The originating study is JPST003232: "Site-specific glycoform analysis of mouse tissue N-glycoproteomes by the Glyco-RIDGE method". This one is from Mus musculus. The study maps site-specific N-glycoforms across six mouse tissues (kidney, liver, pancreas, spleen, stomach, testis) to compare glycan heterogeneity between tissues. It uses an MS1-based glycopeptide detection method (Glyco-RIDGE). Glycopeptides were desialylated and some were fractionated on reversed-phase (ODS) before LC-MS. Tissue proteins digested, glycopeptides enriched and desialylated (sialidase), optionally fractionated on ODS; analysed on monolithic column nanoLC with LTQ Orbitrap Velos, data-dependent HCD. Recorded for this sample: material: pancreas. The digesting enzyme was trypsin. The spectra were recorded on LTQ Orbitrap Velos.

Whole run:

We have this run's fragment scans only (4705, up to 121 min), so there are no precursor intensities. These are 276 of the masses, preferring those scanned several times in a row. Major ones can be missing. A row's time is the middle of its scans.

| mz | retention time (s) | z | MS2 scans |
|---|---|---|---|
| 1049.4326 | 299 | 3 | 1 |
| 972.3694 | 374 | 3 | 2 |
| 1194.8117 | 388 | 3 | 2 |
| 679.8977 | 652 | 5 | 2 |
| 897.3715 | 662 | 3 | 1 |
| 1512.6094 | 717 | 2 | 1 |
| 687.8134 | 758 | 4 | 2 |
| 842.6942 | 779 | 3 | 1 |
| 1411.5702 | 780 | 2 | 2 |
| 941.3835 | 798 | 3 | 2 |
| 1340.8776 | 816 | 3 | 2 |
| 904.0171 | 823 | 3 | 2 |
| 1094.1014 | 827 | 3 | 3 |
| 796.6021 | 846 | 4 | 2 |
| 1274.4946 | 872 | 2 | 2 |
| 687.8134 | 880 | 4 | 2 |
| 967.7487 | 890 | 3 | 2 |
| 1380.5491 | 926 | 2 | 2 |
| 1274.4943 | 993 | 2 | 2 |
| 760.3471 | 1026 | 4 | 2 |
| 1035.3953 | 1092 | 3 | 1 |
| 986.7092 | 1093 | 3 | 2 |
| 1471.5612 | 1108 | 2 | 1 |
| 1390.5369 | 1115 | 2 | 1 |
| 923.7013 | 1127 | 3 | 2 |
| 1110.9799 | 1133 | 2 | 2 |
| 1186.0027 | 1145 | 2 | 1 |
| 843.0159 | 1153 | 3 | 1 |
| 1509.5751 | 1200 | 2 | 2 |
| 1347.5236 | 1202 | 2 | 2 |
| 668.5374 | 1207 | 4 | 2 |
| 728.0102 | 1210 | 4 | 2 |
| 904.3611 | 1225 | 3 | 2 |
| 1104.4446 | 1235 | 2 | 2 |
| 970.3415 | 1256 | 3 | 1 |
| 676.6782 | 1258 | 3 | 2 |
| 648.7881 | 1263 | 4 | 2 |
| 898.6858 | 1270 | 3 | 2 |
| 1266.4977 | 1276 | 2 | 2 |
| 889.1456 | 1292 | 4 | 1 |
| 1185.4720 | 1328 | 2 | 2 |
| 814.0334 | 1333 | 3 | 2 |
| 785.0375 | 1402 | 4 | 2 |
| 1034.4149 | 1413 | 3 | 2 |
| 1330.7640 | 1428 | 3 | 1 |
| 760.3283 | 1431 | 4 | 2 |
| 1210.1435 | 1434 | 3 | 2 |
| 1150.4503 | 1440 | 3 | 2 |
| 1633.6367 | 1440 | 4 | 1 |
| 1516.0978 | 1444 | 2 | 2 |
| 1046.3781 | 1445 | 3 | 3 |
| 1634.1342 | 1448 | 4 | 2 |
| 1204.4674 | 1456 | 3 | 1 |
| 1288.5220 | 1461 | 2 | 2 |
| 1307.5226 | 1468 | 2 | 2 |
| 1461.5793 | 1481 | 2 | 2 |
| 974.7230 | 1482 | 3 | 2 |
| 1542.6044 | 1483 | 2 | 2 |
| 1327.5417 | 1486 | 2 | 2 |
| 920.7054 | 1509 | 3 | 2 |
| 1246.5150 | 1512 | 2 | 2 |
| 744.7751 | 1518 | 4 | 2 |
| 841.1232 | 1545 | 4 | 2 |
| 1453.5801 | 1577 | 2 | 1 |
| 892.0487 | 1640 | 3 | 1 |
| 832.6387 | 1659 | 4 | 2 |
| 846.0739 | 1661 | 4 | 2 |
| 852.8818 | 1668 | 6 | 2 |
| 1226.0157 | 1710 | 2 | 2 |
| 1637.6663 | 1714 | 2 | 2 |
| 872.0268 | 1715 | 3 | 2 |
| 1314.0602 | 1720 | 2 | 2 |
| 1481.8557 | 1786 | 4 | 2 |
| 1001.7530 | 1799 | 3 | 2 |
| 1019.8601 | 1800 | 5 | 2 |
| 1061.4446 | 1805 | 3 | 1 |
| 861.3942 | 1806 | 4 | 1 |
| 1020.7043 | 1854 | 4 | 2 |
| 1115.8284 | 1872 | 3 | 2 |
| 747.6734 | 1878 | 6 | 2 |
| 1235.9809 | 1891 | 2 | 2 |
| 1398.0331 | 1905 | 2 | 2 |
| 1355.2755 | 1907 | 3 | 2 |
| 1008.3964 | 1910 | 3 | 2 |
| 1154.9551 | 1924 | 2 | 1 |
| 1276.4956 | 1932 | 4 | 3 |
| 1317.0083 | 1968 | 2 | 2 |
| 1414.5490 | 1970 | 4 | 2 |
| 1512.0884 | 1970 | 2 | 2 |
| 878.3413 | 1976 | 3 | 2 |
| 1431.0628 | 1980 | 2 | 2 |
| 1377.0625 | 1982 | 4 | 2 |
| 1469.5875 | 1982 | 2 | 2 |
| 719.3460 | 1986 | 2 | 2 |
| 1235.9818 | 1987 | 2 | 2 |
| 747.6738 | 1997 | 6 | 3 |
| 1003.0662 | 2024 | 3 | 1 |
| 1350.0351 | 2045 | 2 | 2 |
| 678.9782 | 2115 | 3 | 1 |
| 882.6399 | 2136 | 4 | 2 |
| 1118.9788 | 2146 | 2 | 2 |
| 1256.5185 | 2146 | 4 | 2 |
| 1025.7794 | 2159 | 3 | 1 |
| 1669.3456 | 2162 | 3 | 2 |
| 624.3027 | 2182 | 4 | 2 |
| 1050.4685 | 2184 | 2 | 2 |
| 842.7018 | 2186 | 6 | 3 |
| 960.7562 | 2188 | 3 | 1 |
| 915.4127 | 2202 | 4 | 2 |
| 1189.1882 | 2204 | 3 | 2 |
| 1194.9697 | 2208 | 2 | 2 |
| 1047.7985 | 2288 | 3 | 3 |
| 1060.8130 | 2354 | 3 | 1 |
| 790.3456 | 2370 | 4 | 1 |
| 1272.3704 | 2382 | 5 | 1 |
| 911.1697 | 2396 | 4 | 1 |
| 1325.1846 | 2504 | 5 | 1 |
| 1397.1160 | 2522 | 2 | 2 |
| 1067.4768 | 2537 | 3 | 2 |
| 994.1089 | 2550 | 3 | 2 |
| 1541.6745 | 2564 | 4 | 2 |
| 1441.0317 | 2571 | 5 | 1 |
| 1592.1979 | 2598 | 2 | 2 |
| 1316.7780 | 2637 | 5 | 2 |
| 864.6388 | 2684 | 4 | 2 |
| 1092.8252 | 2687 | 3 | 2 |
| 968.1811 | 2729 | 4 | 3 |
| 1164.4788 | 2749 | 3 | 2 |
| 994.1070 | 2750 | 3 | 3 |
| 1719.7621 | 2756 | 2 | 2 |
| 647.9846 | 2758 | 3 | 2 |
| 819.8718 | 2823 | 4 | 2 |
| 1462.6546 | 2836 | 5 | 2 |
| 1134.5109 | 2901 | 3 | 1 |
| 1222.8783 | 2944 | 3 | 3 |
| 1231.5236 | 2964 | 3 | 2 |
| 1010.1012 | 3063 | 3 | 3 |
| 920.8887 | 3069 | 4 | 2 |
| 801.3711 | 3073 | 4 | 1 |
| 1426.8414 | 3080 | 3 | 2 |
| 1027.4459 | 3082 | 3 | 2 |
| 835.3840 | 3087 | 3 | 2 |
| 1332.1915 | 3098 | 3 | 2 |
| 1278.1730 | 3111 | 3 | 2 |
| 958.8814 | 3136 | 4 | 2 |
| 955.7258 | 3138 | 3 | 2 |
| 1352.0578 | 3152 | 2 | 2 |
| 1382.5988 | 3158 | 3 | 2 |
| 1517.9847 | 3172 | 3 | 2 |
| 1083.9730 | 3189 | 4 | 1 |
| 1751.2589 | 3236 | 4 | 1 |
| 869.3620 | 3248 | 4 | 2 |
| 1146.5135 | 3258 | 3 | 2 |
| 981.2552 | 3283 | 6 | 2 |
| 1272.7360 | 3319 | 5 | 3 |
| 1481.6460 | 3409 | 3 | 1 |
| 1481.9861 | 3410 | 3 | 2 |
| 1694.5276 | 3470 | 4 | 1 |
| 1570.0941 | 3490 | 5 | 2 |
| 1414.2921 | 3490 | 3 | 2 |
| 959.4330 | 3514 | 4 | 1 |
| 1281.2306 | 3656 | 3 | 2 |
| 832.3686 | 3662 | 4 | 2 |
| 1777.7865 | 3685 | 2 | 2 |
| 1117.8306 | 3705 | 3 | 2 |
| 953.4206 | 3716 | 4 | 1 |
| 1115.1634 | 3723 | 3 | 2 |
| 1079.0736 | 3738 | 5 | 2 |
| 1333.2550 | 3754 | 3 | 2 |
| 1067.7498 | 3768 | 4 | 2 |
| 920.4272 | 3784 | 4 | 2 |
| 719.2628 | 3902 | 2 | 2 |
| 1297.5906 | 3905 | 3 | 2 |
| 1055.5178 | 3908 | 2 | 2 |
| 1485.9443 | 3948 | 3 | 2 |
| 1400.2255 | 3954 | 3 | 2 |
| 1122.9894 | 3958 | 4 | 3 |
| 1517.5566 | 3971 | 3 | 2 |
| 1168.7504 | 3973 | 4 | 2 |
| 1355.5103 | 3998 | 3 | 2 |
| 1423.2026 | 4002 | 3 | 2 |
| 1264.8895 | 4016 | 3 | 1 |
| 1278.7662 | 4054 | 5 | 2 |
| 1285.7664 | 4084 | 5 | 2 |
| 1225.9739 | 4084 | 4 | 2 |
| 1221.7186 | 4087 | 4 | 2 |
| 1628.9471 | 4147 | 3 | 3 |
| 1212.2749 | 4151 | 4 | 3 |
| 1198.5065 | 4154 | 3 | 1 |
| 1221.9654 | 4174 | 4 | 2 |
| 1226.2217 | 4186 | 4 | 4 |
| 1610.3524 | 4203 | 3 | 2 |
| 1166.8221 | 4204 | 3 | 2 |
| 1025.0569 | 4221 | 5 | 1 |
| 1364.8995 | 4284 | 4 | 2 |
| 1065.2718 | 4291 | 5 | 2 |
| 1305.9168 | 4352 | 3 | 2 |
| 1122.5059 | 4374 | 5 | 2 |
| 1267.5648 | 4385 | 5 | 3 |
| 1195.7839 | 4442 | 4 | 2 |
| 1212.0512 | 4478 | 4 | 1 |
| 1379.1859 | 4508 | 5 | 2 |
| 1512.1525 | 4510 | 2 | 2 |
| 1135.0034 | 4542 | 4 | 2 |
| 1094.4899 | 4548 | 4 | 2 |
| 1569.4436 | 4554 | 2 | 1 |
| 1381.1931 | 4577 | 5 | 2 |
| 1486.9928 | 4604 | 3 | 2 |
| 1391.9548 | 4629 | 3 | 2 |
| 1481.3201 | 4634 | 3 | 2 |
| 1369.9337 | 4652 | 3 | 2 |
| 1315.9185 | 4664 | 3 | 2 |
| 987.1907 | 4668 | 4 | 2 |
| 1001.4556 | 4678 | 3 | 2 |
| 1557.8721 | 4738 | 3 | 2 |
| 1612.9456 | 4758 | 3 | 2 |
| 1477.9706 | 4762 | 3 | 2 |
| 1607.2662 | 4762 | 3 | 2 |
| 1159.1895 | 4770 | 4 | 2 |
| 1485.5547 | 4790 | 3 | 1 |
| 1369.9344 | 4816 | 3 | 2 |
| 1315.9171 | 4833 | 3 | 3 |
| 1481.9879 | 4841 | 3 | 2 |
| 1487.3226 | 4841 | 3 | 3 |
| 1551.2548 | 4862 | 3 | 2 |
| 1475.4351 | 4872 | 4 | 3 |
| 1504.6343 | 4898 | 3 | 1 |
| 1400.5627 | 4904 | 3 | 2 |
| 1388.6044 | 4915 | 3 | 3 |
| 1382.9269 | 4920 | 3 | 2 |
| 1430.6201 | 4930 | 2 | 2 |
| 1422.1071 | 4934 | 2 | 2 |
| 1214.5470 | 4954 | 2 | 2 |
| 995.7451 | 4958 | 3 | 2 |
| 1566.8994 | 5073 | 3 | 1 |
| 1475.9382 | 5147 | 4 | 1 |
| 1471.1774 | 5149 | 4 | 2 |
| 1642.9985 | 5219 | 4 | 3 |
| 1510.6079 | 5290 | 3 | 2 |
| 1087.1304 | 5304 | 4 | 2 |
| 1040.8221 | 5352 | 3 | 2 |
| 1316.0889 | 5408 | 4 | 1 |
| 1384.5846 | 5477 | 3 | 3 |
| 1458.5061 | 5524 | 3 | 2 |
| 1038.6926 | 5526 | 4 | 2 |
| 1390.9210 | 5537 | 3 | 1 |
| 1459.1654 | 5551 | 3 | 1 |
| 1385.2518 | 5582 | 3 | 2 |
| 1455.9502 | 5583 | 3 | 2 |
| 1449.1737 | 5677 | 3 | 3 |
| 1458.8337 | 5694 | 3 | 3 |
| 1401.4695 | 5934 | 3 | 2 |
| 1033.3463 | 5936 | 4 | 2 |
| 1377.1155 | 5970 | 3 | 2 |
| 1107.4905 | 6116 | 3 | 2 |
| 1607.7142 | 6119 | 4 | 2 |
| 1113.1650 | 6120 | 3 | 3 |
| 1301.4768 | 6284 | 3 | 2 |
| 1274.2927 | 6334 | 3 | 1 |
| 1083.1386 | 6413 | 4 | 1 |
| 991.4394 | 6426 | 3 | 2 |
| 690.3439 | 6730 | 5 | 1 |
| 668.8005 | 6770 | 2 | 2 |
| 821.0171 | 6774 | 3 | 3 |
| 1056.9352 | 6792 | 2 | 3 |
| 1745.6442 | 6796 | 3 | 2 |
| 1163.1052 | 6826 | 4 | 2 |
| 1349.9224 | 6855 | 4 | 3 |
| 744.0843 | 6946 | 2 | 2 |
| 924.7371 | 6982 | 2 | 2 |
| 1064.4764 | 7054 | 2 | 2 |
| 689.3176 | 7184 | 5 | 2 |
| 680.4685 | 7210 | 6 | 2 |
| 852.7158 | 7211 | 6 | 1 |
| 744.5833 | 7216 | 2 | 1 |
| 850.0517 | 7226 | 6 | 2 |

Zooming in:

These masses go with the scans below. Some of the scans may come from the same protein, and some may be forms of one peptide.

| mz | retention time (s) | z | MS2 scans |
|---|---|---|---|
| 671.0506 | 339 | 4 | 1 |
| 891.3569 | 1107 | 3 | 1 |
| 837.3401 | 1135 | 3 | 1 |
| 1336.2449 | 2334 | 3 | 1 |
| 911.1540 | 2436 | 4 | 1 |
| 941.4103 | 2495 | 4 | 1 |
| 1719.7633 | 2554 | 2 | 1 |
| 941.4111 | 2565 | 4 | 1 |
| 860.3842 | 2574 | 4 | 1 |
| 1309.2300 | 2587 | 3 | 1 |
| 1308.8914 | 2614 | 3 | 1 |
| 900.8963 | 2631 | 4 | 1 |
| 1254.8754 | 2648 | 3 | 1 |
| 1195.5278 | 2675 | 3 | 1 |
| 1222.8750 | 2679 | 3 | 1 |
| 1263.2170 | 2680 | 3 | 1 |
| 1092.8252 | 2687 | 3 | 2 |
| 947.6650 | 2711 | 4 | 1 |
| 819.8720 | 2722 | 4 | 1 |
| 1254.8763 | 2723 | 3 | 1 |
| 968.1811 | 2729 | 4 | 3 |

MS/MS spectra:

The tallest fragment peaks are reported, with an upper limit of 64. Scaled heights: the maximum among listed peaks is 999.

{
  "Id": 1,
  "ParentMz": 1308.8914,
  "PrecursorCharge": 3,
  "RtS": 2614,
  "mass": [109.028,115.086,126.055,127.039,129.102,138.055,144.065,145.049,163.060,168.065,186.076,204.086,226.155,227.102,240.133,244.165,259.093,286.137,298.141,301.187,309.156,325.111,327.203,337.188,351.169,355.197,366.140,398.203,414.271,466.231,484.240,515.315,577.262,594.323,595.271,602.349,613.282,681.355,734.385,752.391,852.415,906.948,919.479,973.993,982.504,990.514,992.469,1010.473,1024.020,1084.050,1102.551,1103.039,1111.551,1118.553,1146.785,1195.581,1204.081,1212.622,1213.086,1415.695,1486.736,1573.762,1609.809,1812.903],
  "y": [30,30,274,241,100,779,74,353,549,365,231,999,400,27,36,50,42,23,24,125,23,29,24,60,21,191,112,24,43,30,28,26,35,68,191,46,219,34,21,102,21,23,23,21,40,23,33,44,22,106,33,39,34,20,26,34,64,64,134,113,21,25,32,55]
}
Explained peaks: {"y1-H2O": 129.10, "HexNAc fragment oxonium": 138.06, "HexNAc fragment oxonium": 144.07, "HexNAc-2H2O oxonium": 168.07, "HexNAc-H2O oxonium": 186.08, "HexNAc oxonium": 204.09, "y2-H2O": 226.16, "EP internal": 227.10, "PAA internal": 240.13, "y2": 244.17, "b2": 259.09, "b5-H2O²⁺": 298.14, "y3": 301.19, "EPK-H2O internal": 337.19, "EPK internal": 355.20, "HexHexNAc oxonium": 366.14, "PAASA internal": 398.20, "y4": 414.27, "b4-H2O": 466.23, "b4": 484.24, "y5": 515.32, "PKEPAA internal": 594.32, "b5-H2O": 595.27, "y6": 602.35, "b5": 613.28, "b8": 852.42, "y20-NH3²⁺": 973.99, "y20²⁺": 982.50, "b10-H2O": 992.47, "b10": 1010.47, "Y0²⁺": 1111.55, "y12-NH3": 1195.58, "y12": 1212.62, "Y1²⁺": 1213.09, "y17": 1609.81}
Top candidate: EEPKEPAASAPEAQAN[Glycan:HexNAc2Hex8]STLGPK 90%
Source protein: Protein disulfide-isomerase A2 (Pdia2, D3Z6P0)

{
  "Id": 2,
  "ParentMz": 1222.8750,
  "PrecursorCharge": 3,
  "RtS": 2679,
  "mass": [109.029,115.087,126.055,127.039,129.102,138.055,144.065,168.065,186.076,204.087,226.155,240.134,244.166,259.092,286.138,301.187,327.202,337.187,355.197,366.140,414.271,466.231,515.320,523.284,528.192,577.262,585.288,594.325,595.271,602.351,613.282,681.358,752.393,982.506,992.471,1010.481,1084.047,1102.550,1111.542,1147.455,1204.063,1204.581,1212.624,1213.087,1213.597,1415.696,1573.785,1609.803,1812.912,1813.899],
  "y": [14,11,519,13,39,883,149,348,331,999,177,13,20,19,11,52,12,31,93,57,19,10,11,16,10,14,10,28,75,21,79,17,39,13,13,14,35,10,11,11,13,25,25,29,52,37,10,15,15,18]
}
Explained peaks: {"y1-H2O": 129.10, "HexNAc fragment oxonium": 138.06, "HexNAc fragment oxonium": 144.07, "HexNAc-2H2O oxonium": 168.07, "HexNAc-H2O oxonium": 186.08, "HexNAc oxonium": 204.09, "y2-H2O": 226.16, "PAA internal": 240.13, "y2": 244.17, "b2": 259.09, "y3": 301.19, "EPK-H2O internal": 337.19, "EPK internal": 355.20, "HexHexNAc oxonium": 366.14, "y4": 414.27, "b4-H2O": 466.23, "y5": 515.32, "PKEPA internal": 523.28, "Hex2HexNAc oxonium": 528.19, "a5": 585.29, "PKEPAA internal": 594.33, "b5-H2O": 595.27, "y6": 602.35, "b5": 613.28, "y20²⁺": 982.51, "b10-H2O": 992.47, "b10": 1010.48, "Y0²⁺": 1111.54, "y12": 1212.62, "Y1²⁺": 1213.09, "Y1²⁺ 13C": 1213.60, "y17": 1609.80}
Top candidate: EEPKEPAASAPEAQANSTLGPK carrying about 1445 Da of N-glycan of unsettled composition 90%
Source protein: Protein disulfide-isomerase A2 (Pdia2, D3Z6P0)

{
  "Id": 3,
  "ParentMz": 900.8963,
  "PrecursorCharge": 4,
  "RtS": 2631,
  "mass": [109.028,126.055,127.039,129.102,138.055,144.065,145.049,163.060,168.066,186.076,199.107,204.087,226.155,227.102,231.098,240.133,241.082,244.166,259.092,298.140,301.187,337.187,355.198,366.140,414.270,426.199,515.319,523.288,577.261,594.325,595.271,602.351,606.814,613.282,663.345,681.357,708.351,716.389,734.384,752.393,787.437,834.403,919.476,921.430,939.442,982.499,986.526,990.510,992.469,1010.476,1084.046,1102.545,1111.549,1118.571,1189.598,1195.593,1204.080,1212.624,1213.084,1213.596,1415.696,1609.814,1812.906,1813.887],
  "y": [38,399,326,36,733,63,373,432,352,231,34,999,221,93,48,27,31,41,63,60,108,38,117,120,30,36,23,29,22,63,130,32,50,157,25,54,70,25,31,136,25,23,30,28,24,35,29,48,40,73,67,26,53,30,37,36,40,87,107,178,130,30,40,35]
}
Explained peaks: {"y1-H2O": 129.10, "HexNAc fragment oxonium": 138.06, "HexNAc fragment oxonium": 144.07, "HexNAc-2H2O oxonium": 168.07, "HexNAc-H2O oxonium": 186.08, "EP-CO internal": 199.11, "HexNAc oxonium": 204.09, "y2-H2O": 226.16, "EP internal": 227.10, "a2": 231.10, "PAA internal": 240.13, "b2-H2O": 241.08, "y2": 244.17, "b2": 259.09, "b5-H2O²⁺": 298.14, "y3": 301.19, "EPK-H2O internal": 337.19, "EPK internal": 355.20, "HexHexNAc oxonium": 366.14, "y4": 414.27, "PEAQ internal": 426.20, "y5": 515.32, "PKEPA internal": 523.29, "PKEPAA internal": 594.33, "b5-H2O": 595.27, "y6": 602.35, "y12²⁺": 606.81, "b5": 613.28, "y7": 716.39, "y8": 787.44, "b8-H2O": 834.40, "b9-H2O": 921.43, "b9": 939.44, "y20²⁺": 982.50, "y10": 986.53, "b10-H2O": 992.47, "b10": 1010.48, "Y0²⁺": 1111.55, "y12-NH3": 1195.59, "y12": 1212.62, "Y1²⁺": 1213.08, "y17": 1609.81}
Top candidate: EEPKEPAASAPEAQAN[Glycan:HexNAc2Hex6]STLGPK 90%
Source protein: Protein disulfide-isomerase A2 (Pdia2, D3Z6P0)

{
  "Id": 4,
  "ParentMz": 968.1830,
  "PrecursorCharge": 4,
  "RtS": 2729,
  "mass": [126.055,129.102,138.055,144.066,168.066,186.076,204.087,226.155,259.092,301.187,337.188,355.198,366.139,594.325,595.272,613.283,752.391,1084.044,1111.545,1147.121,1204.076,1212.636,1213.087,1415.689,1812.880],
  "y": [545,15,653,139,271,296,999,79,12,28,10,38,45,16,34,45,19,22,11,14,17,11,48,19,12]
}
Explained peaks: no ion series assigned
Top candidate: no peptide assigned

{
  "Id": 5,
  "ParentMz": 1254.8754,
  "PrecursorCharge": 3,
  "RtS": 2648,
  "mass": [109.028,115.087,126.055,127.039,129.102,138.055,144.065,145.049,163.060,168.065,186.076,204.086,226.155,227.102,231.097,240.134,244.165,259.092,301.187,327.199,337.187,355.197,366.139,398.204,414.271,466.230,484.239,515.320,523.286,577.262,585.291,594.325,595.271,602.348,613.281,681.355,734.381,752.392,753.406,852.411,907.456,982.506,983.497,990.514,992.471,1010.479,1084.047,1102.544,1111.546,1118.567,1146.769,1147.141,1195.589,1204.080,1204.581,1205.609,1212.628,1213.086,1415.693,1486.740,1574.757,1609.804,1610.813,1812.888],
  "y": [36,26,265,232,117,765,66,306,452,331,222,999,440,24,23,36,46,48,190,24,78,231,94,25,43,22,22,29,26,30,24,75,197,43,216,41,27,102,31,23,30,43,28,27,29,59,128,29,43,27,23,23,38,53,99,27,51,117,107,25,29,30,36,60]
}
Explained peaks: {"y1-H2O": 129.10, "HexNAc fragment oxonium": 138.06, "HexNAc fragment oxonium": 144.07, "HexNAc-2H2O oxonium": 168.07, "HexNAc-H2O oxonium": 186.08, "HexNAc oxonium": 204.09, "y2-H2O": 226.16, "EP internal": 227.10, "a2": 231.10, "PAA internal": 240.13, "y2": 244.17, "b2": 259.09, "y3": 301.19, "EPK-H2O internal": 337.19, "EPK internal": 355.20, "HexHexNAc oxonium": 366.14, "PAASA internal": 398.20, "y4": 414.27, "b4-H2O": 466.23, "b4": 484.24, "y5": 515.32, "PKEPA internal": 523.29, "a5": 585.29, "PKEPAA internal": 594.33, "b5-H2O": 595.27, "y6": 602.35, "b5": 613.28, "b8": 852.41, "y20²⁺": 982.51, "b10-H2O": 992.47, "b10": 1010.48, "Y0²⁺": 1111.55, "y12-NH3": 1195.59, "y12": 1212.63, "Y1²⁺": 1213.09, "y17": 1609.80, "y17 13C": 1610.81}
Top candidate: EEPKEPAASAPEAQAN[Glycan:HexNAc2Hex7]STLGPK 90%
Source protein: Protein disulfide-isomerase A2 (Pdia2, D3Z6P0)

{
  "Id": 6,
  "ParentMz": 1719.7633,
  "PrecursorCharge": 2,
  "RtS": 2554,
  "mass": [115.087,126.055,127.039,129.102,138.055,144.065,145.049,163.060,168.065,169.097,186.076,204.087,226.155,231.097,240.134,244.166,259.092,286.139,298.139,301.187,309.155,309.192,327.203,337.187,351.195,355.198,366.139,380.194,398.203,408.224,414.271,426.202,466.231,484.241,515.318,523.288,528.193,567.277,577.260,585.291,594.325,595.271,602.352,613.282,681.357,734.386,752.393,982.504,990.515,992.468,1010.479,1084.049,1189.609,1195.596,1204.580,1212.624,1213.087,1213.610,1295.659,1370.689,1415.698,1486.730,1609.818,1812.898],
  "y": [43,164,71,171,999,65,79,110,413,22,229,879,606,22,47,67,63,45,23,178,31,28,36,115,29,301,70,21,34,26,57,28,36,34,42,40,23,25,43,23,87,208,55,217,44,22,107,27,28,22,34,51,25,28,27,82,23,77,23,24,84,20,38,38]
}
Explained peaks: no ion series assigned
Top candidate: unknown

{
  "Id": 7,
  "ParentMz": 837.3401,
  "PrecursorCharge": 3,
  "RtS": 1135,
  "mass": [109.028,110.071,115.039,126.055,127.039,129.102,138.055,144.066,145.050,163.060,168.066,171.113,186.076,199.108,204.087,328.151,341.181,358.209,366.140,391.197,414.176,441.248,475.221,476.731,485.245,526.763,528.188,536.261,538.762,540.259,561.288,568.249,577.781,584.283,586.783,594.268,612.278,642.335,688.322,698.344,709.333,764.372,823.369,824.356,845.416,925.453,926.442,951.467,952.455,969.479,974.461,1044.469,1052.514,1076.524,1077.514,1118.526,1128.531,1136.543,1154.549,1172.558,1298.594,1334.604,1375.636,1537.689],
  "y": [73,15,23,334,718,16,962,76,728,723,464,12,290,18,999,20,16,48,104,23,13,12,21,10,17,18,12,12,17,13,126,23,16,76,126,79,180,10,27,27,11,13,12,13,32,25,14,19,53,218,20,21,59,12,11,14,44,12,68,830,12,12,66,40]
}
Explained peaks: {"immonium H": 110.07, "y1-H2O": 129.10, "HexNAc fragment oxonium": 138.06, "HexNAc fragment oxonium": 144.07, "HexNAc-2H2O oxonium": 168.07, "a2": 171.11, "HexNAc-H2O oxonium": 186.08, "b2": 199.11, "HexNAc oxonium": 204.09, "b3": 328.15, "y3-NH3": 341.18, "y3": 358.21, "HexHexNAc oxonium": 366.14, "EFH internal": 414.18, "b4": 475.22, "Y0²⁺": 485.25, "Hex2HexNAc oxonium": 528.19, "a5": 584.28, "Y1²⁺": 586.78, "b5-H2O": 594.27, "b5": 612.28, "y5": 642.34, "Y2²⁺": 688.32, "b6": 709.33, "b7": 823.37, "Y0": 969.48, "Y1": 1172.56, "Y2": 1375.64, "Y3": 1537.69}
Top candidate: TPEFHPN[Glycan:HexNAc2Hex7]K 90%
Source protein: JmjC domain-containing protein 8 (Jmjd8, Q3TA59)

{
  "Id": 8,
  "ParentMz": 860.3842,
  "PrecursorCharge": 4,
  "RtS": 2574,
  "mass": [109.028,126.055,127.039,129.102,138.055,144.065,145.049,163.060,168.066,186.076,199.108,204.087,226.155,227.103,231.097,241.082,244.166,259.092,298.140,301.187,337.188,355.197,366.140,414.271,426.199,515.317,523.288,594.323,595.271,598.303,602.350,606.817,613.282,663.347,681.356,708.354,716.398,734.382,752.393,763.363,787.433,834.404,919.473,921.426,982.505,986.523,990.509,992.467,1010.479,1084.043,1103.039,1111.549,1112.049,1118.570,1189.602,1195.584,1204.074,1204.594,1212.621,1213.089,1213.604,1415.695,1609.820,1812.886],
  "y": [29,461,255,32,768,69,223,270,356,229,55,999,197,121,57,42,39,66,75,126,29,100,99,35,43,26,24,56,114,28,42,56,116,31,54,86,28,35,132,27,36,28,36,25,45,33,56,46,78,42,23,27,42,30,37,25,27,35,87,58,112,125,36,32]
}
Explained peaks: {"y1-H2O": 129.10, "HexNAc fragment oxonium": 138.06, "HexNAc fragment oxonium": 144.07, "HexNAc-2H2O oxonium": 168.07, "HexNAc-H2O oxonium": 186.08, "EP-CO internal": 199.11, "HexNAc oxonium": 204.09, "y2-H2O": 226.16, "EP internal": 227.10, "a2": 231.10, "b2-H2O": 241.08, "y2": 244.17, "b2": 259.09, "b5-H2O²⁺": 298.14, "y3": 301.19, "EPK-H2O internal": 337.19, "EPK internal": 355.20, "HexHexNAc oxonium": 366.14, "y4": 414.27, "PEAQ internal": 426.20, "y5": 515.32, "PKEPA internal": 523.29, "PKEPAA internal": 594.32, "b5-H2O": 595.27, "y12-NH3²⁺": 598.30, "y6": 602.35, "y12²⁺": 606.82, "b5": 613.28, "y7": 716.40, "b7-H2O": 763.36, "y8": 787.43, "b8-H2O": 834.40, "b9-H2O": 921.43, "y20²⁺": 982.51, "y10": 986.52, "b10-H2O": 992.47, "b10": 1010.48, "Y0²⁺": 1111.55, "Y0²⁺ 13C": 1112.05, "y12-NH3": 1195.58, "y12": 1212.62, "Y1²⁺": 1213.09, "y17": 1609.82}
Top candidate: EEPKEPAASAPEAQAN[Glycan:HexNAc2Hex5]STLGPK 90%
Source protein: Protein disulfide-isomerase A2 (Pdia2, D3Z6P0)

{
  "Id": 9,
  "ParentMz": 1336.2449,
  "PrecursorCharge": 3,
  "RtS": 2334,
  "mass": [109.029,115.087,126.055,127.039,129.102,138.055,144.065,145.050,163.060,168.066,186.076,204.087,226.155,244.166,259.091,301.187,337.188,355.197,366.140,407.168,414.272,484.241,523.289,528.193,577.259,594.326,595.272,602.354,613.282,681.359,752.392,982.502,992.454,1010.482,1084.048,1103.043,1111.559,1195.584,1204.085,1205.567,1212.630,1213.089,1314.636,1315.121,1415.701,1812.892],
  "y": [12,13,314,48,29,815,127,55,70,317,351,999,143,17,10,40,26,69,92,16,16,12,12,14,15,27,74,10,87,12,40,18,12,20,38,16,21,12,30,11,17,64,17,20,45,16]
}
Explained peaks: {"y1-H2O": 129.10, "HexNAc fragment oxonium": 138.06, "HexNAc fragment oxonium": 144.07, "HexNAc-2H2O oxonium": 168.07, "HexNAc-H2O oxonium": 186.08, "HexNAc oxonium": 204.09, "y2-H2O": 226.16, "y2": 244.17, "b2": 259.09, "y3": 301.19, "EPK-H2O internal": 337.19, "EPK internal": 355.20, "HexHexNAc oxonium": 366.14, "y4": 414.27, "b4": 484.24, "PKEPA internal": 523.29, "Hex2HexNAc oxonium": 528.19, "PKEPAA internal": 594.33, "b5-H2O": 595.27, "y6": 602.35, "b5": 613.28, "y20²⁺": 982.50, "b10": 1010.48, "Y0²⁺": 1111.56, "y12-NH3": 1195.58, "y12": 1212.63, "Y1²⁺": 1213.09, "Y2²⁺": 1314.64}
Top candidate: EEPKEPAASAPEAQAN[Glycan:HexNAc4Hex6]STLGPK 90%
Source protein: Protein disulfide-isomerase A2 (Pdia2, D3Z6P0)

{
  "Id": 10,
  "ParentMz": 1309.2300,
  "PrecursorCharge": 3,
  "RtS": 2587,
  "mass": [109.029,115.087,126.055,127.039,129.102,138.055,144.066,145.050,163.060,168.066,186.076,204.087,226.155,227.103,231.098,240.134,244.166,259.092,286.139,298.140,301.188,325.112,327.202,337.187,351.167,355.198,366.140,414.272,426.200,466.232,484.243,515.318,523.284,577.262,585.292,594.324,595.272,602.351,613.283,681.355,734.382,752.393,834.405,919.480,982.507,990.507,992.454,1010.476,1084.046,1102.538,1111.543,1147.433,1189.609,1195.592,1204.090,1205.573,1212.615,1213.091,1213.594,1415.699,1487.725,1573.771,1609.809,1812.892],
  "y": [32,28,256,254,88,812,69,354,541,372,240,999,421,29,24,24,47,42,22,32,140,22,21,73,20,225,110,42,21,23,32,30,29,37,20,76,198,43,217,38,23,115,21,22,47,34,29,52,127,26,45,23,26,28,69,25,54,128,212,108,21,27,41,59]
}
Explained peaks: {"y1-H2O": 129.10, "HexNAc fragment oxonium": 138.06, "HexNAc fragment oxonium": 144.07, "HexNAc-2H2O oxonium": 168.07, "HexNAc-H2O oxonium": 186.08, "HexNAc oxonium": 204.09, "y2-H2O": 226.16, "EP internal": 227.10, "a2": 231.10, "PAA internal": 240.13, "y2": 244.17, "b2": 259.09, "b5-H2O²⁺": 298.14, "y3": 301.19, "EPK-H2O internal": 337.19, "EPK internal": 355.20, "HexHexNAc oxonium": 366.14, "y4": 414.27, "PEAQ internal": 426.20, "b4-H2O": 466.23, "b4": 484.24, "y5": 515.32, "PKEPA internal": 523.28, "PKEPAA internal": 594.32, "b5-H2O": 595.27, "y6": 602.35, "b5": 613.28, "b8-H2O": 834.41, "y20²⁺": 982.51, "b10": 1010.48, "Y0²⁺": 1111.54, "y12-NH3": 1195.59, "y12": 1212.62, "Y1²⁺": 1213.09, "Y1²⁺ 13C": 1213.59, "y17": 1609.81}
Top candidate: EEPKEPAASAPEAQAN[Glycan:HexNAc2Hex8]STLGPK at M+1 90%
Source protein: Protein disulfide-isomerase A2 (Pdia2, D3Z6P0)

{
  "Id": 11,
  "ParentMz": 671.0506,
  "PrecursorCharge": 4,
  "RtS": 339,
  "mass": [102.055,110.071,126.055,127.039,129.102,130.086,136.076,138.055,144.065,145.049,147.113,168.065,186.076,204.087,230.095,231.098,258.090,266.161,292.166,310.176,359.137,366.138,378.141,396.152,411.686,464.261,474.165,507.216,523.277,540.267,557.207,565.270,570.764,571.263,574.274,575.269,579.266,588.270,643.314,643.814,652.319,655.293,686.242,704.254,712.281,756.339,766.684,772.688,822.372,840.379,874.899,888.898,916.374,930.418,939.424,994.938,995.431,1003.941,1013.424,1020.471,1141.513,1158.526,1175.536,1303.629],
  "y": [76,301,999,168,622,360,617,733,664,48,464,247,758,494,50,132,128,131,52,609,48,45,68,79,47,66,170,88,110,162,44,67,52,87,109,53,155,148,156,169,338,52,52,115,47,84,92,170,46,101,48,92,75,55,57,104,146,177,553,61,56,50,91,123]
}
Explained peaks: {"a1": 102.06, "immonium H": 110.07, "y1-H2O": 129.10, "y1-NH3": 130.09, "immonium Y": 136.08, "HexNAc fragment oxonium": 138.06, "HexNAc fragment oxonium": 144.07, "y1": 147.11, "HexNAc-2H2O oxonium": 168.07, "HexNAc-H2O oxonium": 186.08, "HexNAc oxonium": 204.09, "PC[Carbamidomethyl]-CO internal": 230.10, "a2": 231.10, "PC[Carbamidomethyl] internal": 258.09, "HK internal": 266.16, "y2-H2O": 292.17, "y2": 310.18, "PC[Carbamidomethyl]T internal": 359.14, "HexHexNAc oxonium": 366.14, "b3-H2O": 378.14, "b3": 396.15, "b6-H2O²⁺": 411.69, "KPTH internal": 464.26, "PC[Carbamidomethyl]TD internal": 474.17, "y8²⁺": 507.22, "y4": 540.27, "y9²⁺": 571.26, "b9-H2O²⁺": 579.27, "b9²⁺": 588.27, "b10-H2O²⁺": 643.31, "b10-H2O²⁺ 13C": 643.81, "b10²⁺": 652.32, "y5": 655.29, "PC[Carbamidomethyl]TDTE internal": 704.25, "b5": 712.28, "y6": 756.34, "Y0³⁺": 772.69, "b6-H2O": 822.37, "b6": 840.38, "b14²⁺": 888.90, "y7": 916.37, "b15-H2O²⁺": 930.42, "b15²⁺": 939.42, "b16-H2O²⁺": 994.94, "b16-H2O²⁺ 13C": 995.43, "b16²⁺": 1003.94, "y8": 1013.42, "b8-H2O": 1020.47, "y9": 1141.51, "b9": 1175.54, "b10": 1303.63}
Top candidate: EEHC[Carbamidomethyl]RKPTHKPC[Carbamidomethyl]TDTEYK and O-linked sugar of composition HexNAc1Hex1 (+365.132 Da), position not fixed by the fragments 90%
Source protein: Low-density lipoprotein receptor-related protein 2 (Lrp2, A2ARV4)

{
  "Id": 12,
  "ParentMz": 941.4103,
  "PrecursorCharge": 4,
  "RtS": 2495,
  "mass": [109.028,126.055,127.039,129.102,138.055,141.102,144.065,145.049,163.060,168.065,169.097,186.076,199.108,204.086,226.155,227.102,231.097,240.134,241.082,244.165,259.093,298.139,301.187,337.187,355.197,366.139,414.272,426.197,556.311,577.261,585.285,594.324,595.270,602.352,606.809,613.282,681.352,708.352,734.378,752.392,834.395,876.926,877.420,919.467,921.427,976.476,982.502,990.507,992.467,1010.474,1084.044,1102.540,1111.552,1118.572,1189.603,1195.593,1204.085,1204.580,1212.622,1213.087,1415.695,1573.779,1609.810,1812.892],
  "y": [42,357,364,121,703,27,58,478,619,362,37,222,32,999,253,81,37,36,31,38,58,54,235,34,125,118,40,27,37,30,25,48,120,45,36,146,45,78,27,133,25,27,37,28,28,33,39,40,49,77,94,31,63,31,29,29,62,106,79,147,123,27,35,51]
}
Explained peaks: {"y1-H2O": 129.10, "HexNAc fragment oxonium": 138.06, "PA-CO internal": 141.10, "HexNAc fragment oxonium": 144.07, "HexNAc-2H2O oxonium": 168.07, "PA internal": 169.10, "HexNAc-H2O oxonium": 186.08, "EP-CO internal": 199.11, "HexNAc oxonium": 204.09, "y2-H2O": 226.16, "EP internal": 227.10, "a2": 231.10, "PAA internal": 240.13, "b2-H2O": 241.08, "y2": 244.17, "b2": 259.09, "b5-H2O²⁺": 298.14, "y3": 301.19, "EPK-H2O internal": 337.19, "EPK internal": 355.20, "HexHexNAc oxonium": 366.14, "y4": 414.27, "PEAQ internal": 426.20, "a5": 585.29, "PKEPAA internal": 594.32, "b5-H2O": 595.27, "y6": 602.35, "y12²⁺": 606.81, "b5": 613.28, "b8-H2O": 834.40, "b9-H2O": 921.43, "y20²⁺": 982.50, "b10-H2O": 992.47, "b10": 1010.47, "Y0²⁺": 1111.55, "y12-NH3": 1195.59, "y12": 1212.62, "Y1²⁺": 1213.09, "y17": 1609.81}
Top candidate: EEPKEPAASAPEAQAN[Glycan:HexNAc2Hex7]STLGPK 90%
Source protein: Protein disulfide-isomerase A2 (Pdia2, D3Z6P0)

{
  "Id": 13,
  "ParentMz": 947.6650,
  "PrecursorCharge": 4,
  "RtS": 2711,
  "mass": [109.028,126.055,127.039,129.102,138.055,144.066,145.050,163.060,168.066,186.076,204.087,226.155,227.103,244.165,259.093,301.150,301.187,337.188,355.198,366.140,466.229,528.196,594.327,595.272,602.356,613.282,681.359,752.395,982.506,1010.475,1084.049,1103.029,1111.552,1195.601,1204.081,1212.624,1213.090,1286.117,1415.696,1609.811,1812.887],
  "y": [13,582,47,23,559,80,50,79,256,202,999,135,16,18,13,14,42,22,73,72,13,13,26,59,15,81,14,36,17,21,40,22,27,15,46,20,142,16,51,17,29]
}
Explained peaks: {"y1-H2O": 129.10, "HexNAc fragment oxonium": 138.06, "HexNAc fragment oxonium": 144.07, "HexNAc-2H2O oxonium": 168.07, "HexNAc-H2O oxonium": 186.08, "HexNAc oxonium": 204.09, "y2-H2O": 226.16, "EP internal": 227.10, "y2": 244.17, "b2": 259.09, "AASA internal": 301.15, "y3": 301.19, "EPK-H2O internal": 337.19, "EPK internal": 355.20, "HexHexNAc oxonium": 366.14, "b4-H2O": 466.23, "Hex2HexNAc oxonium": 528.20, "PKEPAA internal": 594.33, "b5-H2O": 595.27, "y6": 602.36, "b5": 613.28, "y20²⁺": 982.51, "b10": 1010.48, "Y0²⁺": 1111.55, "y12-NH3": 1195.60, "y12": 1212.62, "Y1²⁺": 1213.09, "Y1+Fuc²⁺": 1286.12, "y17": 1609.81}
Top candidate: EEPKEPAASAPEAQAN[Glycan:HexNAc3Hex5Fuc1]STLGPK 90%
Source protein: Protein disulfide-isomerase A2 (Pdia2, D3Z6P0)

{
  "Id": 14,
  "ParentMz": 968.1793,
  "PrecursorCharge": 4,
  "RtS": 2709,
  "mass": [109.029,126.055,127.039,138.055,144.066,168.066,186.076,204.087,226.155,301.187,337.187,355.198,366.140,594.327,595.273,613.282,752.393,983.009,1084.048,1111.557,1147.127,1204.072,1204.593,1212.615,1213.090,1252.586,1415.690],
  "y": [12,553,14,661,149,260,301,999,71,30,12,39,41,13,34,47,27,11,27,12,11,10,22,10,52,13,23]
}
Explained peaks: no ion series assigned
Top candidate: unidentified

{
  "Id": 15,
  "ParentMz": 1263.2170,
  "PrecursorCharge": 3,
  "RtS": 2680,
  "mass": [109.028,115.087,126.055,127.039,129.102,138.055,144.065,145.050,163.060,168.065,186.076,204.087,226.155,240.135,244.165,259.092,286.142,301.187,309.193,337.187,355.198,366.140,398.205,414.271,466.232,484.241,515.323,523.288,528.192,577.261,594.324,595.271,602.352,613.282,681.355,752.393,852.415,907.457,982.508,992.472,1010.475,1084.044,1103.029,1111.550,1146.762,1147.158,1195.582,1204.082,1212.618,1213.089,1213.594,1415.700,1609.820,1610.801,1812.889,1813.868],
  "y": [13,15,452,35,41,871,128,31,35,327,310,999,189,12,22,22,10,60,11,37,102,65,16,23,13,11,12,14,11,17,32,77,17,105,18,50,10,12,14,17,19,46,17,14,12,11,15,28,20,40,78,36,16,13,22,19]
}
Explained peaks: {"y1-H2O": 129.10, "HexNAc fragment oxonium": 138.06, "HexNAc fragment oxonium": 144.07, "HexNAc-2H2O oxonium": 168.07, "HexNAc-H2O oxonium": 186.08, "HexNAc oxonium": 204.09, "y2-H2O": 226.16, "PAA internal": 240.14, "y2": 244.17, "b2": 259.09, "y3": 301.19, "EPK-H2O internal": 337.19, "EPK internal": 355.20, "HexHexNAc oxonium": 366.14, "PAASA internal": 398.21, "y4": 414.27, "b4-H2O": 466.23, "b4": 484.24, "y5": 515.32, "PKEPA internal": 523.29, "Hex2HexNAc oxonium": 528.19, "PKEPAA internal": 594.32, "b5-H2O": 595.27, "y6": 602.35, "b5": 613.28, "b8": 852.42, "y20²⁺": 982.51, "b10-H2O": 992.47, "b10": 1010.48, "Y0²⁺": 1111.55, "y12": 1212.62, "Y1²⁺": 1213.09, "Y1²⁺ 13C": 1213.59, "y17": 1609.82}
Top candidate: EEPKEPAASAPEAQANSTLGPK carrying about 1566 Da of N-glycan of unsettled composition 90%
Source protein: Protein disulfide-isomerase A2 (Pdia2, D3Z6P0)

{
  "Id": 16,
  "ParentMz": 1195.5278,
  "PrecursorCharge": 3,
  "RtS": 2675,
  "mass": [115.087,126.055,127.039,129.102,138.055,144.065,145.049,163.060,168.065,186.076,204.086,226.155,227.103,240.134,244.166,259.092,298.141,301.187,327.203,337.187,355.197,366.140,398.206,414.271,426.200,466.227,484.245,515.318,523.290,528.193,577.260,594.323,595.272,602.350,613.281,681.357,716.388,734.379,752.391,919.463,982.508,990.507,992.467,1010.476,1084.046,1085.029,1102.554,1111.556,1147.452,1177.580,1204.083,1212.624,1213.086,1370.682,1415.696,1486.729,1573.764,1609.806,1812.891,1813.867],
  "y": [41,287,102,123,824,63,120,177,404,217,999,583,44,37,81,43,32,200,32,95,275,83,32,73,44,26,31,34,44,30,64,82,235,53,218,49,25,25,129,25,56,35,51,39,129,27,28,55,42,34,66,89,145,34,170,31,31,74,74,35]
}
Explained peaks: {"y1-H2O": 129.10, "HexNAc fragment oxonium": 138.06, "HexNAc fragment oxonium": 144.07, "HexNAc-2H2O oxonium": 168.07, "HexNAc-H2O oxonium": 186.08, "HexNAc oxonium": 204.09, "y2-H2O": 226.16, "EP internal": 227.10, "PAA internal": 240.13, "y2": 244.17, "b2": 259.09, "b5-H2O²⁺": 298.14, "y3": 301.19, "EPK-H2O internal": 337.19, "EPK internal": 355.20, "HexHexNAc oxonium": 366.14, "PAASA internal": 398.21, "y4": 414.27, "PEAQ internal": 426.20, "b4-H2O": 466.23, "b4": 484.25, "y5": 515.32, "PKEPA internal": 523.29, "Hex2HexNAc oxonium": 528.19, "PKEPAA internal": 594.32, "b5-H2O": 595.27, "y6": 602.35, "b5": 613.28, "y7": 716.39, "y20²⁺": 982.51, "b10-H2O": 992.47, "b10": 1010.48, "Y0²⁺": 1111.56, "y12": 1212.62, "Y1²⁺": 1213.09, "y14": 1370.68, "y17": 1609.81}
Top candidate: EEPKEPAASAPEAQANSTLGPK plus an N-glycan near 1362 Da; its composition is open 90%
Source protein: Protein disulfide-isomerase A2 (Pdia2, D3Z6P0)

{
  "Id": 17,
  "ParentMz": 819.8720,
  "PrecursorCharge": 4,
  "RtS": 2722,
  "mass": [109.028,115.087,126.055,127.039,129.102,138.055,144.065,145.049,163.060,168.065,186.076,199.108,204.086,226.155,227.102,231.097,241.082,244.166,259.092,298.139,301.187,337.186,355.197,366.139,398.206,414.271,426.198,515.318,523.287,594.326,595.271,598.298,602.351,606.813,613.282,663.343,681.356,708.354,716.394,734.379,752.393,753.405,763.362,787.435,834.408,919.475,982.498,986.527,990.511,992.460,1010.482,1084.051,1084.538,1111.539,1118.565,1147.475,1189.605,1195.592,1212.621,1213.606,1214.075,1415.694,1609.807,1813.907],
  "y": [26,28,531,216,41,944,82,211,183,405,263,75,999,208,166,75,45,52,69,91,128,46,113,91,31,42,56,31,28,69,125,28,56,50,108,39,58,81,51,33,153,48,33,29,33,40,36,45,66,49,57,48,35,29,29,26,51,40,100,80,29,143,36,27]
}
Explained peaks: no ion series assigned
Top candidate: no reliable match

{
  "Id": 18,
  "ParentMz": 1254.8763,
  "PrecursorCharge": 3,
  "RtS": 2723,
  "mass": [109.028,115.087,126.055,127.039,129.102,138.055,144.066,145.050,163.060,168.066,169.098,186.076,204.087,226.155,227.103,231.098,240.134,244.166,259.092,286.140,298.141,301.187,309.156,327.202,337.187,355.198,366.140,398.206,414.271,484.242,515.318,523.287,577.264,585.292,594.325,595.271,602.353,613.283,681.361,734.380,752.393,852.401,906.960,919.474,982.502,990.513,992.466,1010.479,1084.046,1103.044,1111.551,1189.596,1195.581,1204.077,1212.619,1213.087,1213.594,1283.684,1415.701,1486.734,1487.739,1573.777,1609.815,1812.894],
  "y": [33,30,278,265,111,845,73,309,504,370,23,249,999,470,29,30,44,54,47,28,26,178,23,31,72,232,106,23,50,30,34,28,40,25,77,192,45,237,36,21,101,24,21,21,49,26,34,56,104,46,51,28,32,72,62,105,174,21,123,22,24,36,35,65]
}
Explained peaks: {"y1-H2O": 129.10, "HexNAc fragment oxonium": 138.06, "HexNAc fragment oxonium": 144.07, "HexNAc-2H2O oxonium": 168.07, "PA internal": 169.10, "HexNAc-H2O oxonium": 186.08, "HexNAc oxonium": 204.09, "y2-H2O": 226.16, "EP internal": 227.10, "a2": 231.10, "PAA internal": 240.13, "y2": 244.17, "b2": 259.09, "b5-H2O²⁺": 298.14, "y3": 301.19, "EPK-H2O internal": 337.19, "EPK internal": 355.20, "HexHexNAc oxonium": 366.14, "PAASA internal": 398.21, "y4": 414.27, "b4": 484.24, "y5": 515.32, "PKEPA internal": 523.29, "a5": 585.29, "PKEPAA internal": 594.33, "b5-H2O": 595.27, "y6": 602.35, "b5": 613.28, "b8": 852.40, "y20²⁺": 982.50, "b10-H2O": 992.47, "b10": 1010.48, "Y0²⁺": 1111.55, "y12": 1212.62, "Y1²⁺": 1213.09, "Y1²⁺ 13C": 1213.59, "y17": 1609.82}
Top candidate: EEPKEPAASAPEAQAN[Glycan:HexNAc2Hex7]STLGPK 90%
Source protein: Protein disulfide-isomerase A2 (Pdia2, D3Z6P0)

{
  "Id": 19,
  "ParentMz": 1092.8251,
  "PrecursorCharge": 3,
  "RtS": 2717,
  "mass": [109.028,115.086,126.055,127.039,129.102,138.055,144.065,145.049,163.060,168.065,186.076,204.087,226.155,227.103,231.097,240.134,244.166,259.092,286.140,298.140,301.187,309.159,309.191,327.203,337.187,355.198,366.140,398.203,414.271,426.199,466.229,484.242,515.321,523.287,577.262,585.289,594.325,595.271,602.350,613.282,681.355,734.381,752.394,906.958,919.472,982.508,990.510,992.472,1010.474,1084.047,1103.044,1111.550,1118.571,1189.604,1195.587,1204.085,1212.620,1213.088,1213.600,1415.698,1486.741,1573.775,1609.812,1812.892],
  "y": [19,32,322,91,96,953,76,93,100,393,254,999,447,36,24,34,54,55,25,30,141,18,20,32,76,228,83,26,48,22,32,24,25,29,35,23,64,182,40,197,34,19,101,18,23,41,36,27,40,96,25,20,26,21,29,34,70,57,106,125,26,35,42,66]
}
Explained peaks: {"y1-H2O": 129.10, "HexNAc fragment oxonium": 138.06, "HexNAc fragment oxonium": 144.07, "HexNAc-2H2O oxonium": 168.07, "HexNAc-H2O oxonium": 186.08, "HexNAc oxonium": 204.09, "y2-H2O": 226.16, "EP internal": 227.10, "a2": 231.10, "PAA internal": 240.13, "y2": 244.17, "b2": 259.09, "b5-H2O²⁺": 298.14, "y3": 301.19, "EPK-H2O internal": 337.19, "EPK internal": 355.20, "HexHexNAc oxonium": 366.14, "PAASA internal": 398.20, "y4": 414.27, "PEAQ internal": 426.20, "b4-H2O": 466.23, "b4": 484.24, "y5": 515.32, "PKEPA internal": 523.29, "a5": 585.29, "PKEPAA internal": 594.33, "b5-H2O": 595.27, "y6": 602.35, "b5": 613.28, "y20²⁺": 982.51, "b10-H2O": 992.47, "b10": 1010.47, "Y0²⁺": 1111.55, "y12-NH3": 1195.59, "y12": 1212.62, "Y1²⁺": 1213.09, "Y1²⁺ 13C": 1213.60, "y17": 1609.81}
Top candidate: EEPKEPAASAPEAQAN[Glycan:HexNAc2Hex4]STLGPK 90%
Source protein: Protein disulfide-isomerase A2 (Pdia2, D3Z6P0)

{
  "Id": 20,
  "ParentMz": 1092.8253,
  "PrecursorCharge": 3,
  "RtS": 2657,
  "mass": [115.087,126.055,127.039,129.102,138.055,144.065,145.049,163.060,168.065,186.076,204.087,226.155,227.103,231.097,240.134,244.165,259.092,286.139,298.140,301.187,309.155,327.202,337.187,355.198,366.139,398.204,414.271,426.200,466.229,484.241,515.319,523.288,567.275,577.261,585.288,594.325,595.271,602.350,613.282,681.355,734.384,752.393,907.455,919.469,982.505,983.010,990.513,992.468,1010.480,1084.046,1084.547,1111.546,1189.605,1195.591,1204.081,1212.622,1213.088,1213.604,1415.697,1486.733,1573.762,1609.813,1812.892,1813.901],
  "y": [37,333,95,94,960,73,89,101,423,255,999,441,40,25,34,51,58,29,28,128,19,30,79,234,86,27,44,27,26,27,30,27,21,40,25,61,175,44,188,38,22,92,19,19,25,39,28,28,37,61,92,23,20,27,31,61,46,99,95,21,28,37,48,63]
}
Explained peaks: {"y1-H2O": 129.10, "HexNAc fragment oxonium": 138.06, "HexNAc fragment oxonium": 144.07, "HexNAc-2H2O oxonium": 168.07, "HexNAc-H2O oxonium": 186.08, "HexNAc oxonium": 204.09, "y2-H2O": 226.16, "EP internal": 227.10, "a2": 231.10, "PAA internal": 240.13, "y2": 244.17, "b2": 259.09, "b5-H2O²⁺": 298.14, "y3": 301.19, "EPK-H2O internal": 337.19, "EPK internal": 355.20, "HexHexNAc oxonium": 366.14, "PAASA internal": 398.20, "y4": 414.27, "PEAQ internal": 426.20, "b4-H2O": 466.23, "b4": 484.24, "y5": 515.32, "PKEPA internal": 523.29, "a5": 585.29, "PKEPAA internal": 594.33, "b5-H2O": 595.27, "y6": 602.35, "b5": 613.28, "y20²⁺": 982.51, "y20²⁺ 13C": 983.01, "b10-H2O": 992.47, "b10": 1010.48, "Y0²⁺": 1111.55, "y12-NH3": 1195.59, "y12": 1212.62, "Y1²⁺": 1213.09, "y17": 1609.81}
Top candidate: EEPKEPAASAPEAQAN[Glycan:HexNAc2Hex4]STLGPK 90%
Source protein: Protein disulfide-isomerase A2 (Pdia2, D3Z6P0)

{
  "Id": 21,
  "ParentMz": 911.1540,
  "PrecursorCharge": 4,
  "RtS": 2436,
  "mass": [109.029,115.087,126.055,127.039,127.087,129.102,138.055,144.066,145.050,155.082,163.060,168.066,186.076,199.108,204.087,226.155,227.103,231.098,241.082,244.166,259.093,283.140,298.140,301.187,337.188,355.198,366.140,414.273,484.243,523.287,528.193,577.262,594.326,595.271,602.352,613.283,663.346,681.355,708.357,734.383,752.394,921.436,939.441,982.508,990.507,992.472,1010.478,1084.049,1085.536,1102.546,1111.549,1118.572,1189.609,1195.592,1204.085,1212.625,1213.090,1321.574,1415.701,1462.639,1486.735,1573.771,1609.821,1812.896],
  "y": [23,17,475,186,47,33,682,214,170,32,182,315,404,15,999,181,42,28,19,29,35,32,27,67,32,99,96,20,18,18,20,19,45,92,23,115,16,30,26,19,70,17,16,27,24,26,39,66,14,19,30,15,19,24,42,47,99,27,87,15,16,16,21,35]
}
Explained peaks: {"GP-CO internal": 127.09, "y1-H2O": 129.10, "HexNAc fragment oxonium": 138.06, "HexNAc fragment oxonium": 144.07, "GP internal": 155.08, "HexNAc-2H2O oxonium": 168.07, "HexNAc-H2O oxonium": 186.08, "EP-CO internal": 199.11, "HexNAc oxonium": 204.09, "y2-H2O": 226.16, "EP internal": 227.10, "a2": 231.10, "b2-H2O": 241.08, "y2": 244.17, "b2": 259.09, "b5-H2O²⁺": 298.14, "y3": 301.19, "EPK-H2O internal": 337.19, "EPK internal": 355.20, "HexHexNAc oxonium": 366.14, "y4": 414.27, "b4": 484.24, "PKEPA internal": 523.29, "Hex2HexNAc oxonium": 528.19, "PKEPAA internal": 594.33, "b5-H2O": 595.27, "y6": 602.35, "b5": 613.28, "b9-H2O": 921.44, "b9": 939.44, "y20²⁺": 982.51, "b10-H2O": 992.47, "b10": 1010.48, "Y0²⁺": 1111.55, "y12-NH3": 1195.59, "y12": 1212.63, "Y1²⁺": 1213.09, "y17": 1609.82}
Top candidate: EEPKEPAASAPEAQAN[Glycan:HexNAc3Hex5]STLGPK 90%
Source protein: Protein disulfide-isomerase A2 (Pdia2, D3Z6P0)

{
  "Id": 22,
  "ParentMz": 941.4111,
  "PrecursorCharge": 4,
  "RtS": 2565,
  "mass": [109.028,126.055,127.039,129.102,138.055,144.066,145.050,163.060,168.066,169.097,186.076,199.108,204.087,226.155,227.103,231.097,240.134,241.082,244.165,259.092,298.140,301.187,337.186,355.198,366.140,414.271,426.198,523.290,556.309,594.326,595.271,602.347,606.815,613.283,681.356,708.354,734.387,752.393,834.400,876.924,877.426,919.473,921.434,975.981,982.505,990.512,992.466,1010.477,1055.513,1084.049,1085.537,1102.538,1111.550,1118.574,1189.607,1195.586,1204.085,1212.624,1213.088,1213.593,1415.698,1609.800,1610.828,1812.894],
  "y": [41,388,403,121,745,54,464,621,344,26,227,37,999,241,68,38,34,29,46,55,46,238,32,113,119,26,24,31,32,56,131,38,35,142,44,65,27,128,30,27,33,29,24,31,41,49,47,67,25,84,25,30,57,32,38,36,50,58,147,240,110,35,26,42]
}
Explained peaks: {"y1-H2O": 129.10, "HexNAc fragment oxonium": 138.06, "HexNAc fragment oxonium": 144.07, "HexNAc-2H2O oxonium": 168.07, "PA internal": 169.10, "HexNAc-H2O oxonium": 186.08, "EP-CO internal": 199.11, "HexNAc oxonium": 204.09, "y2-H2O": 226.16, "EP internal": 227.10, "a2": 231.10, "PAA internal": 240.13, "b2-H2O": 241.08, "y2": 244.17, "b2": 259.09, "b5-H2O²⁺": 298.14, "y3": 301.19, "EPK-H2O internal": 337.19, "EPK internal": 355.20, "HexHexNAc oxonium": 366.14, "y4": 414.27, "PEAQ internal": 426.20, "PKEPA internal": 523.29, "PKEPAA internal": 594.33, "b5-H2O": 595.27, "y6": 602.35, "y12²⁺": 606.82, "b5": 613.28, "b8-H2O": 834.40, "b9-H2O": 921.43, "y20²⁺": 982.51, "b10-H2O": 992.47, "b10": 1010.48, "Y0²⁺": 1111.55, "y12-NH3": 1195.59, "y12": 1212.62, "Y1²⁺": 1213.09, "Y1²⁺ 13C": 1213.59}
Top candidate: EEPKEPAASAPEAQAN[Glycan:HexNAc2Hex7]STLGPK 90%
Source protein: Protein disulfide-isomerase A2 (Pdia2, D3Z6P0)

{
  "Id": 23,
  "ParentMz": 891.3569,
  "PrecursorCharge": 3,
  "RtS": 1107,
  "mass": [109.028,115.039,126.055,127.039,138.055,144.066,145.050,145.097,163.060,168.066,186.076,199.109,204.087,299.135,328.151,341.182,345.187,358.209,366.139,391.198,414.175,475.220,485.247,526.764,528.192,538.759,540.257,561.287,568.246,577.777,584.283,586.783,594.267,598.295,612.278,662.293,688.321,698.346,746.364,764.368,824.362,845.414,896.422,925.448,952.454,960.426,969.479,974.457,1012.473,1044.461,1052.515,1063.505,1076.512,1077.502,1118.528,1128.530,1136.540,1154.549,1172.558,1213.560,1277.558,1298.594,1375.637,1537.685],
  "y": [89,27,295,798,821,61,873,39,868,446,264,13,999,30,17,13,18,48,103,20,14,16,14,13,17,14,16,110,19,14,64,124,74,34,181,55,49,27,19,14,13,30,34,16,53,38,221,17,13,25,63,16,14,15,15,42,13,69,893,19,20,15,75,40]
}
Explained peaks: {"HexNAc fragment oxonium": 138.06, "HexNAc fragment oxonium": 144.07, "HexNAc-2H2O oxonium": 168.07, "HexNAc-H2O oxonium": 186.08, "b2": 199.11, "HexNAc oxonium": 204.09, "b3": 328.15, "y3-NH3": 341.18, "y3": 358.21, "HexHexNAc oxonium": 366.14, "EFH internal": 414.18, "b4": 475.22, "Y0²⁺": 485.25, "Hex2HexNAc oxonium": 528.19, "a5": 584.28, "Y1²⁺": 586.78, "b5-H2O": 594.27, "b5": 612.28, "Y2²⁺": 688.32, "Y0": 969.48, "Y1": 1172.56, "Y2": 1375.64, "Y3": 1537.69}
Top candidate: TPEFHPN[Glycan:HexNAc2Hex8]K 90%
Source protein: JmjC domain-containing protein 8 (Jmjd8, Q3TA59)

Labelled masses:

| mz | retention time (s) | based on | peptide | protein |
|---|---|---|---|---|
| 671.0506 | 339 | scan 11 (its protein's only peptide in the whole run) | EEHC[Carbamidomethyl]RKPTHKPC[Carbamidomethyl]TDTEYK, carrying O-linked sugar of composition HexNAc1Hex1 (+365.132 Da) at an undetermined site | Lrp2 (rests on one peptide) |
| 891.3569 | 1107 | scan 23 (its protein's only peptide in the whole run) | TPEFHPN[Glycan:HexNAc2Hex8]K | Jmjd8 (rests on one peptide) |
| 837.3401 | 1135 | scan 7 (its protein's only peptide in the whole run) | TPEFHPN[Glycan:HexNAc2Hex7]K | Jmjd8 (rests on one peptide) |
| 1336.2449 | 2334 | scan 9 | EEPKEPAASAPEAQAN[Glycan:HexNAc4Hex6]STLGPK | Pdia2 |
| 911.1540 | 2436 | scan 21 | EEPKEPAASAPEAQAN[Glycan:HexNAc3Hex5]STLGPK | Pdia2 |
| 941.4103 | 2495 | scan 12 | EEPKEPAASAPEAQAN[Glycan:HexNAc2Hex7]STLGPK | Pdia2 |
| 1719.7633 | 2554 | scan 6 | unassigned | - |
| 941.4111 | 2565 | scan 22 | EEPKEPAASAPEAQAN[Glycan:HexNAc2Hex7]STLGPK | Pdia2 |
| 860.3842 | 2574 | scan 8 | EEPKEPAASAPEAQAN[Glycan:HexNAc2Hex5]STLGPK | Pdia2 |
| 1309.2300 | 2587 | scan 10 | EEPKEPAASAPEAQAN[Glycan:HexNAc2Hex8]STLGPK at M+1 | Pdia2 |
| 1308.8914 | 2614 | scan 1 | EEPKEPAASAPEAQAN[Glycan:HexNAc2Hex8]STLGPK | Pdia2 |
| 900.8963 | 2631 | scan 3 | EEPKEPAASAPEAQAN[Glycan:HexNAc2Hex6]STLGPK | Pdia2 |
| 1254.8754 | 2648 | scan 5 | EEPKEPAASAPEAQAN[Glycan:HexNAc2Hex7]STLGPK | Pdia2 |
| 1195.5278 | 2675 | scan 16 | EEPKEPAASAPEAQANSTLGPK, glycosylated (about 1362 Da of glycan, composition uncertain) | Pdia2 |
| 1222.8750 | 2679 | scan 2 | EEPKEPAASAPEAQANSTLGPK with an N-glycan of about 1445 Da, composition not settled | Pdia2 |
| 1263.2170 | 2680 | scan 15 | EEPKEPAASAPEAQANSTLGPK, glycosylated (about 1566 Da of glycan, composition uncertain) | Pdia2 |
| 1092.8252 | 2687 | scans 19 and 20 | EEPKEPAASAPEAQAN[Glycan:HexNAc2Hex4]STLGPK | Pdia2 |
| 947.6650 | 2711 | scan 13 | EEPKEPAASAPEAQAN[Glycan:HexNAc3Hex5Fuc1]STLGPK | Pdia2 |
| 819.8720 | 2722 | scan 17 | unassigned | - |
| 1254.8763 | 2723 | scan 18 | EEPKEPAASAPEAQAN[Glycan:HexNAc2Hex7]STLGPK | Pdia2 |
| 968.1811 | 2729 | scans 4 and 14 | unassigned | - |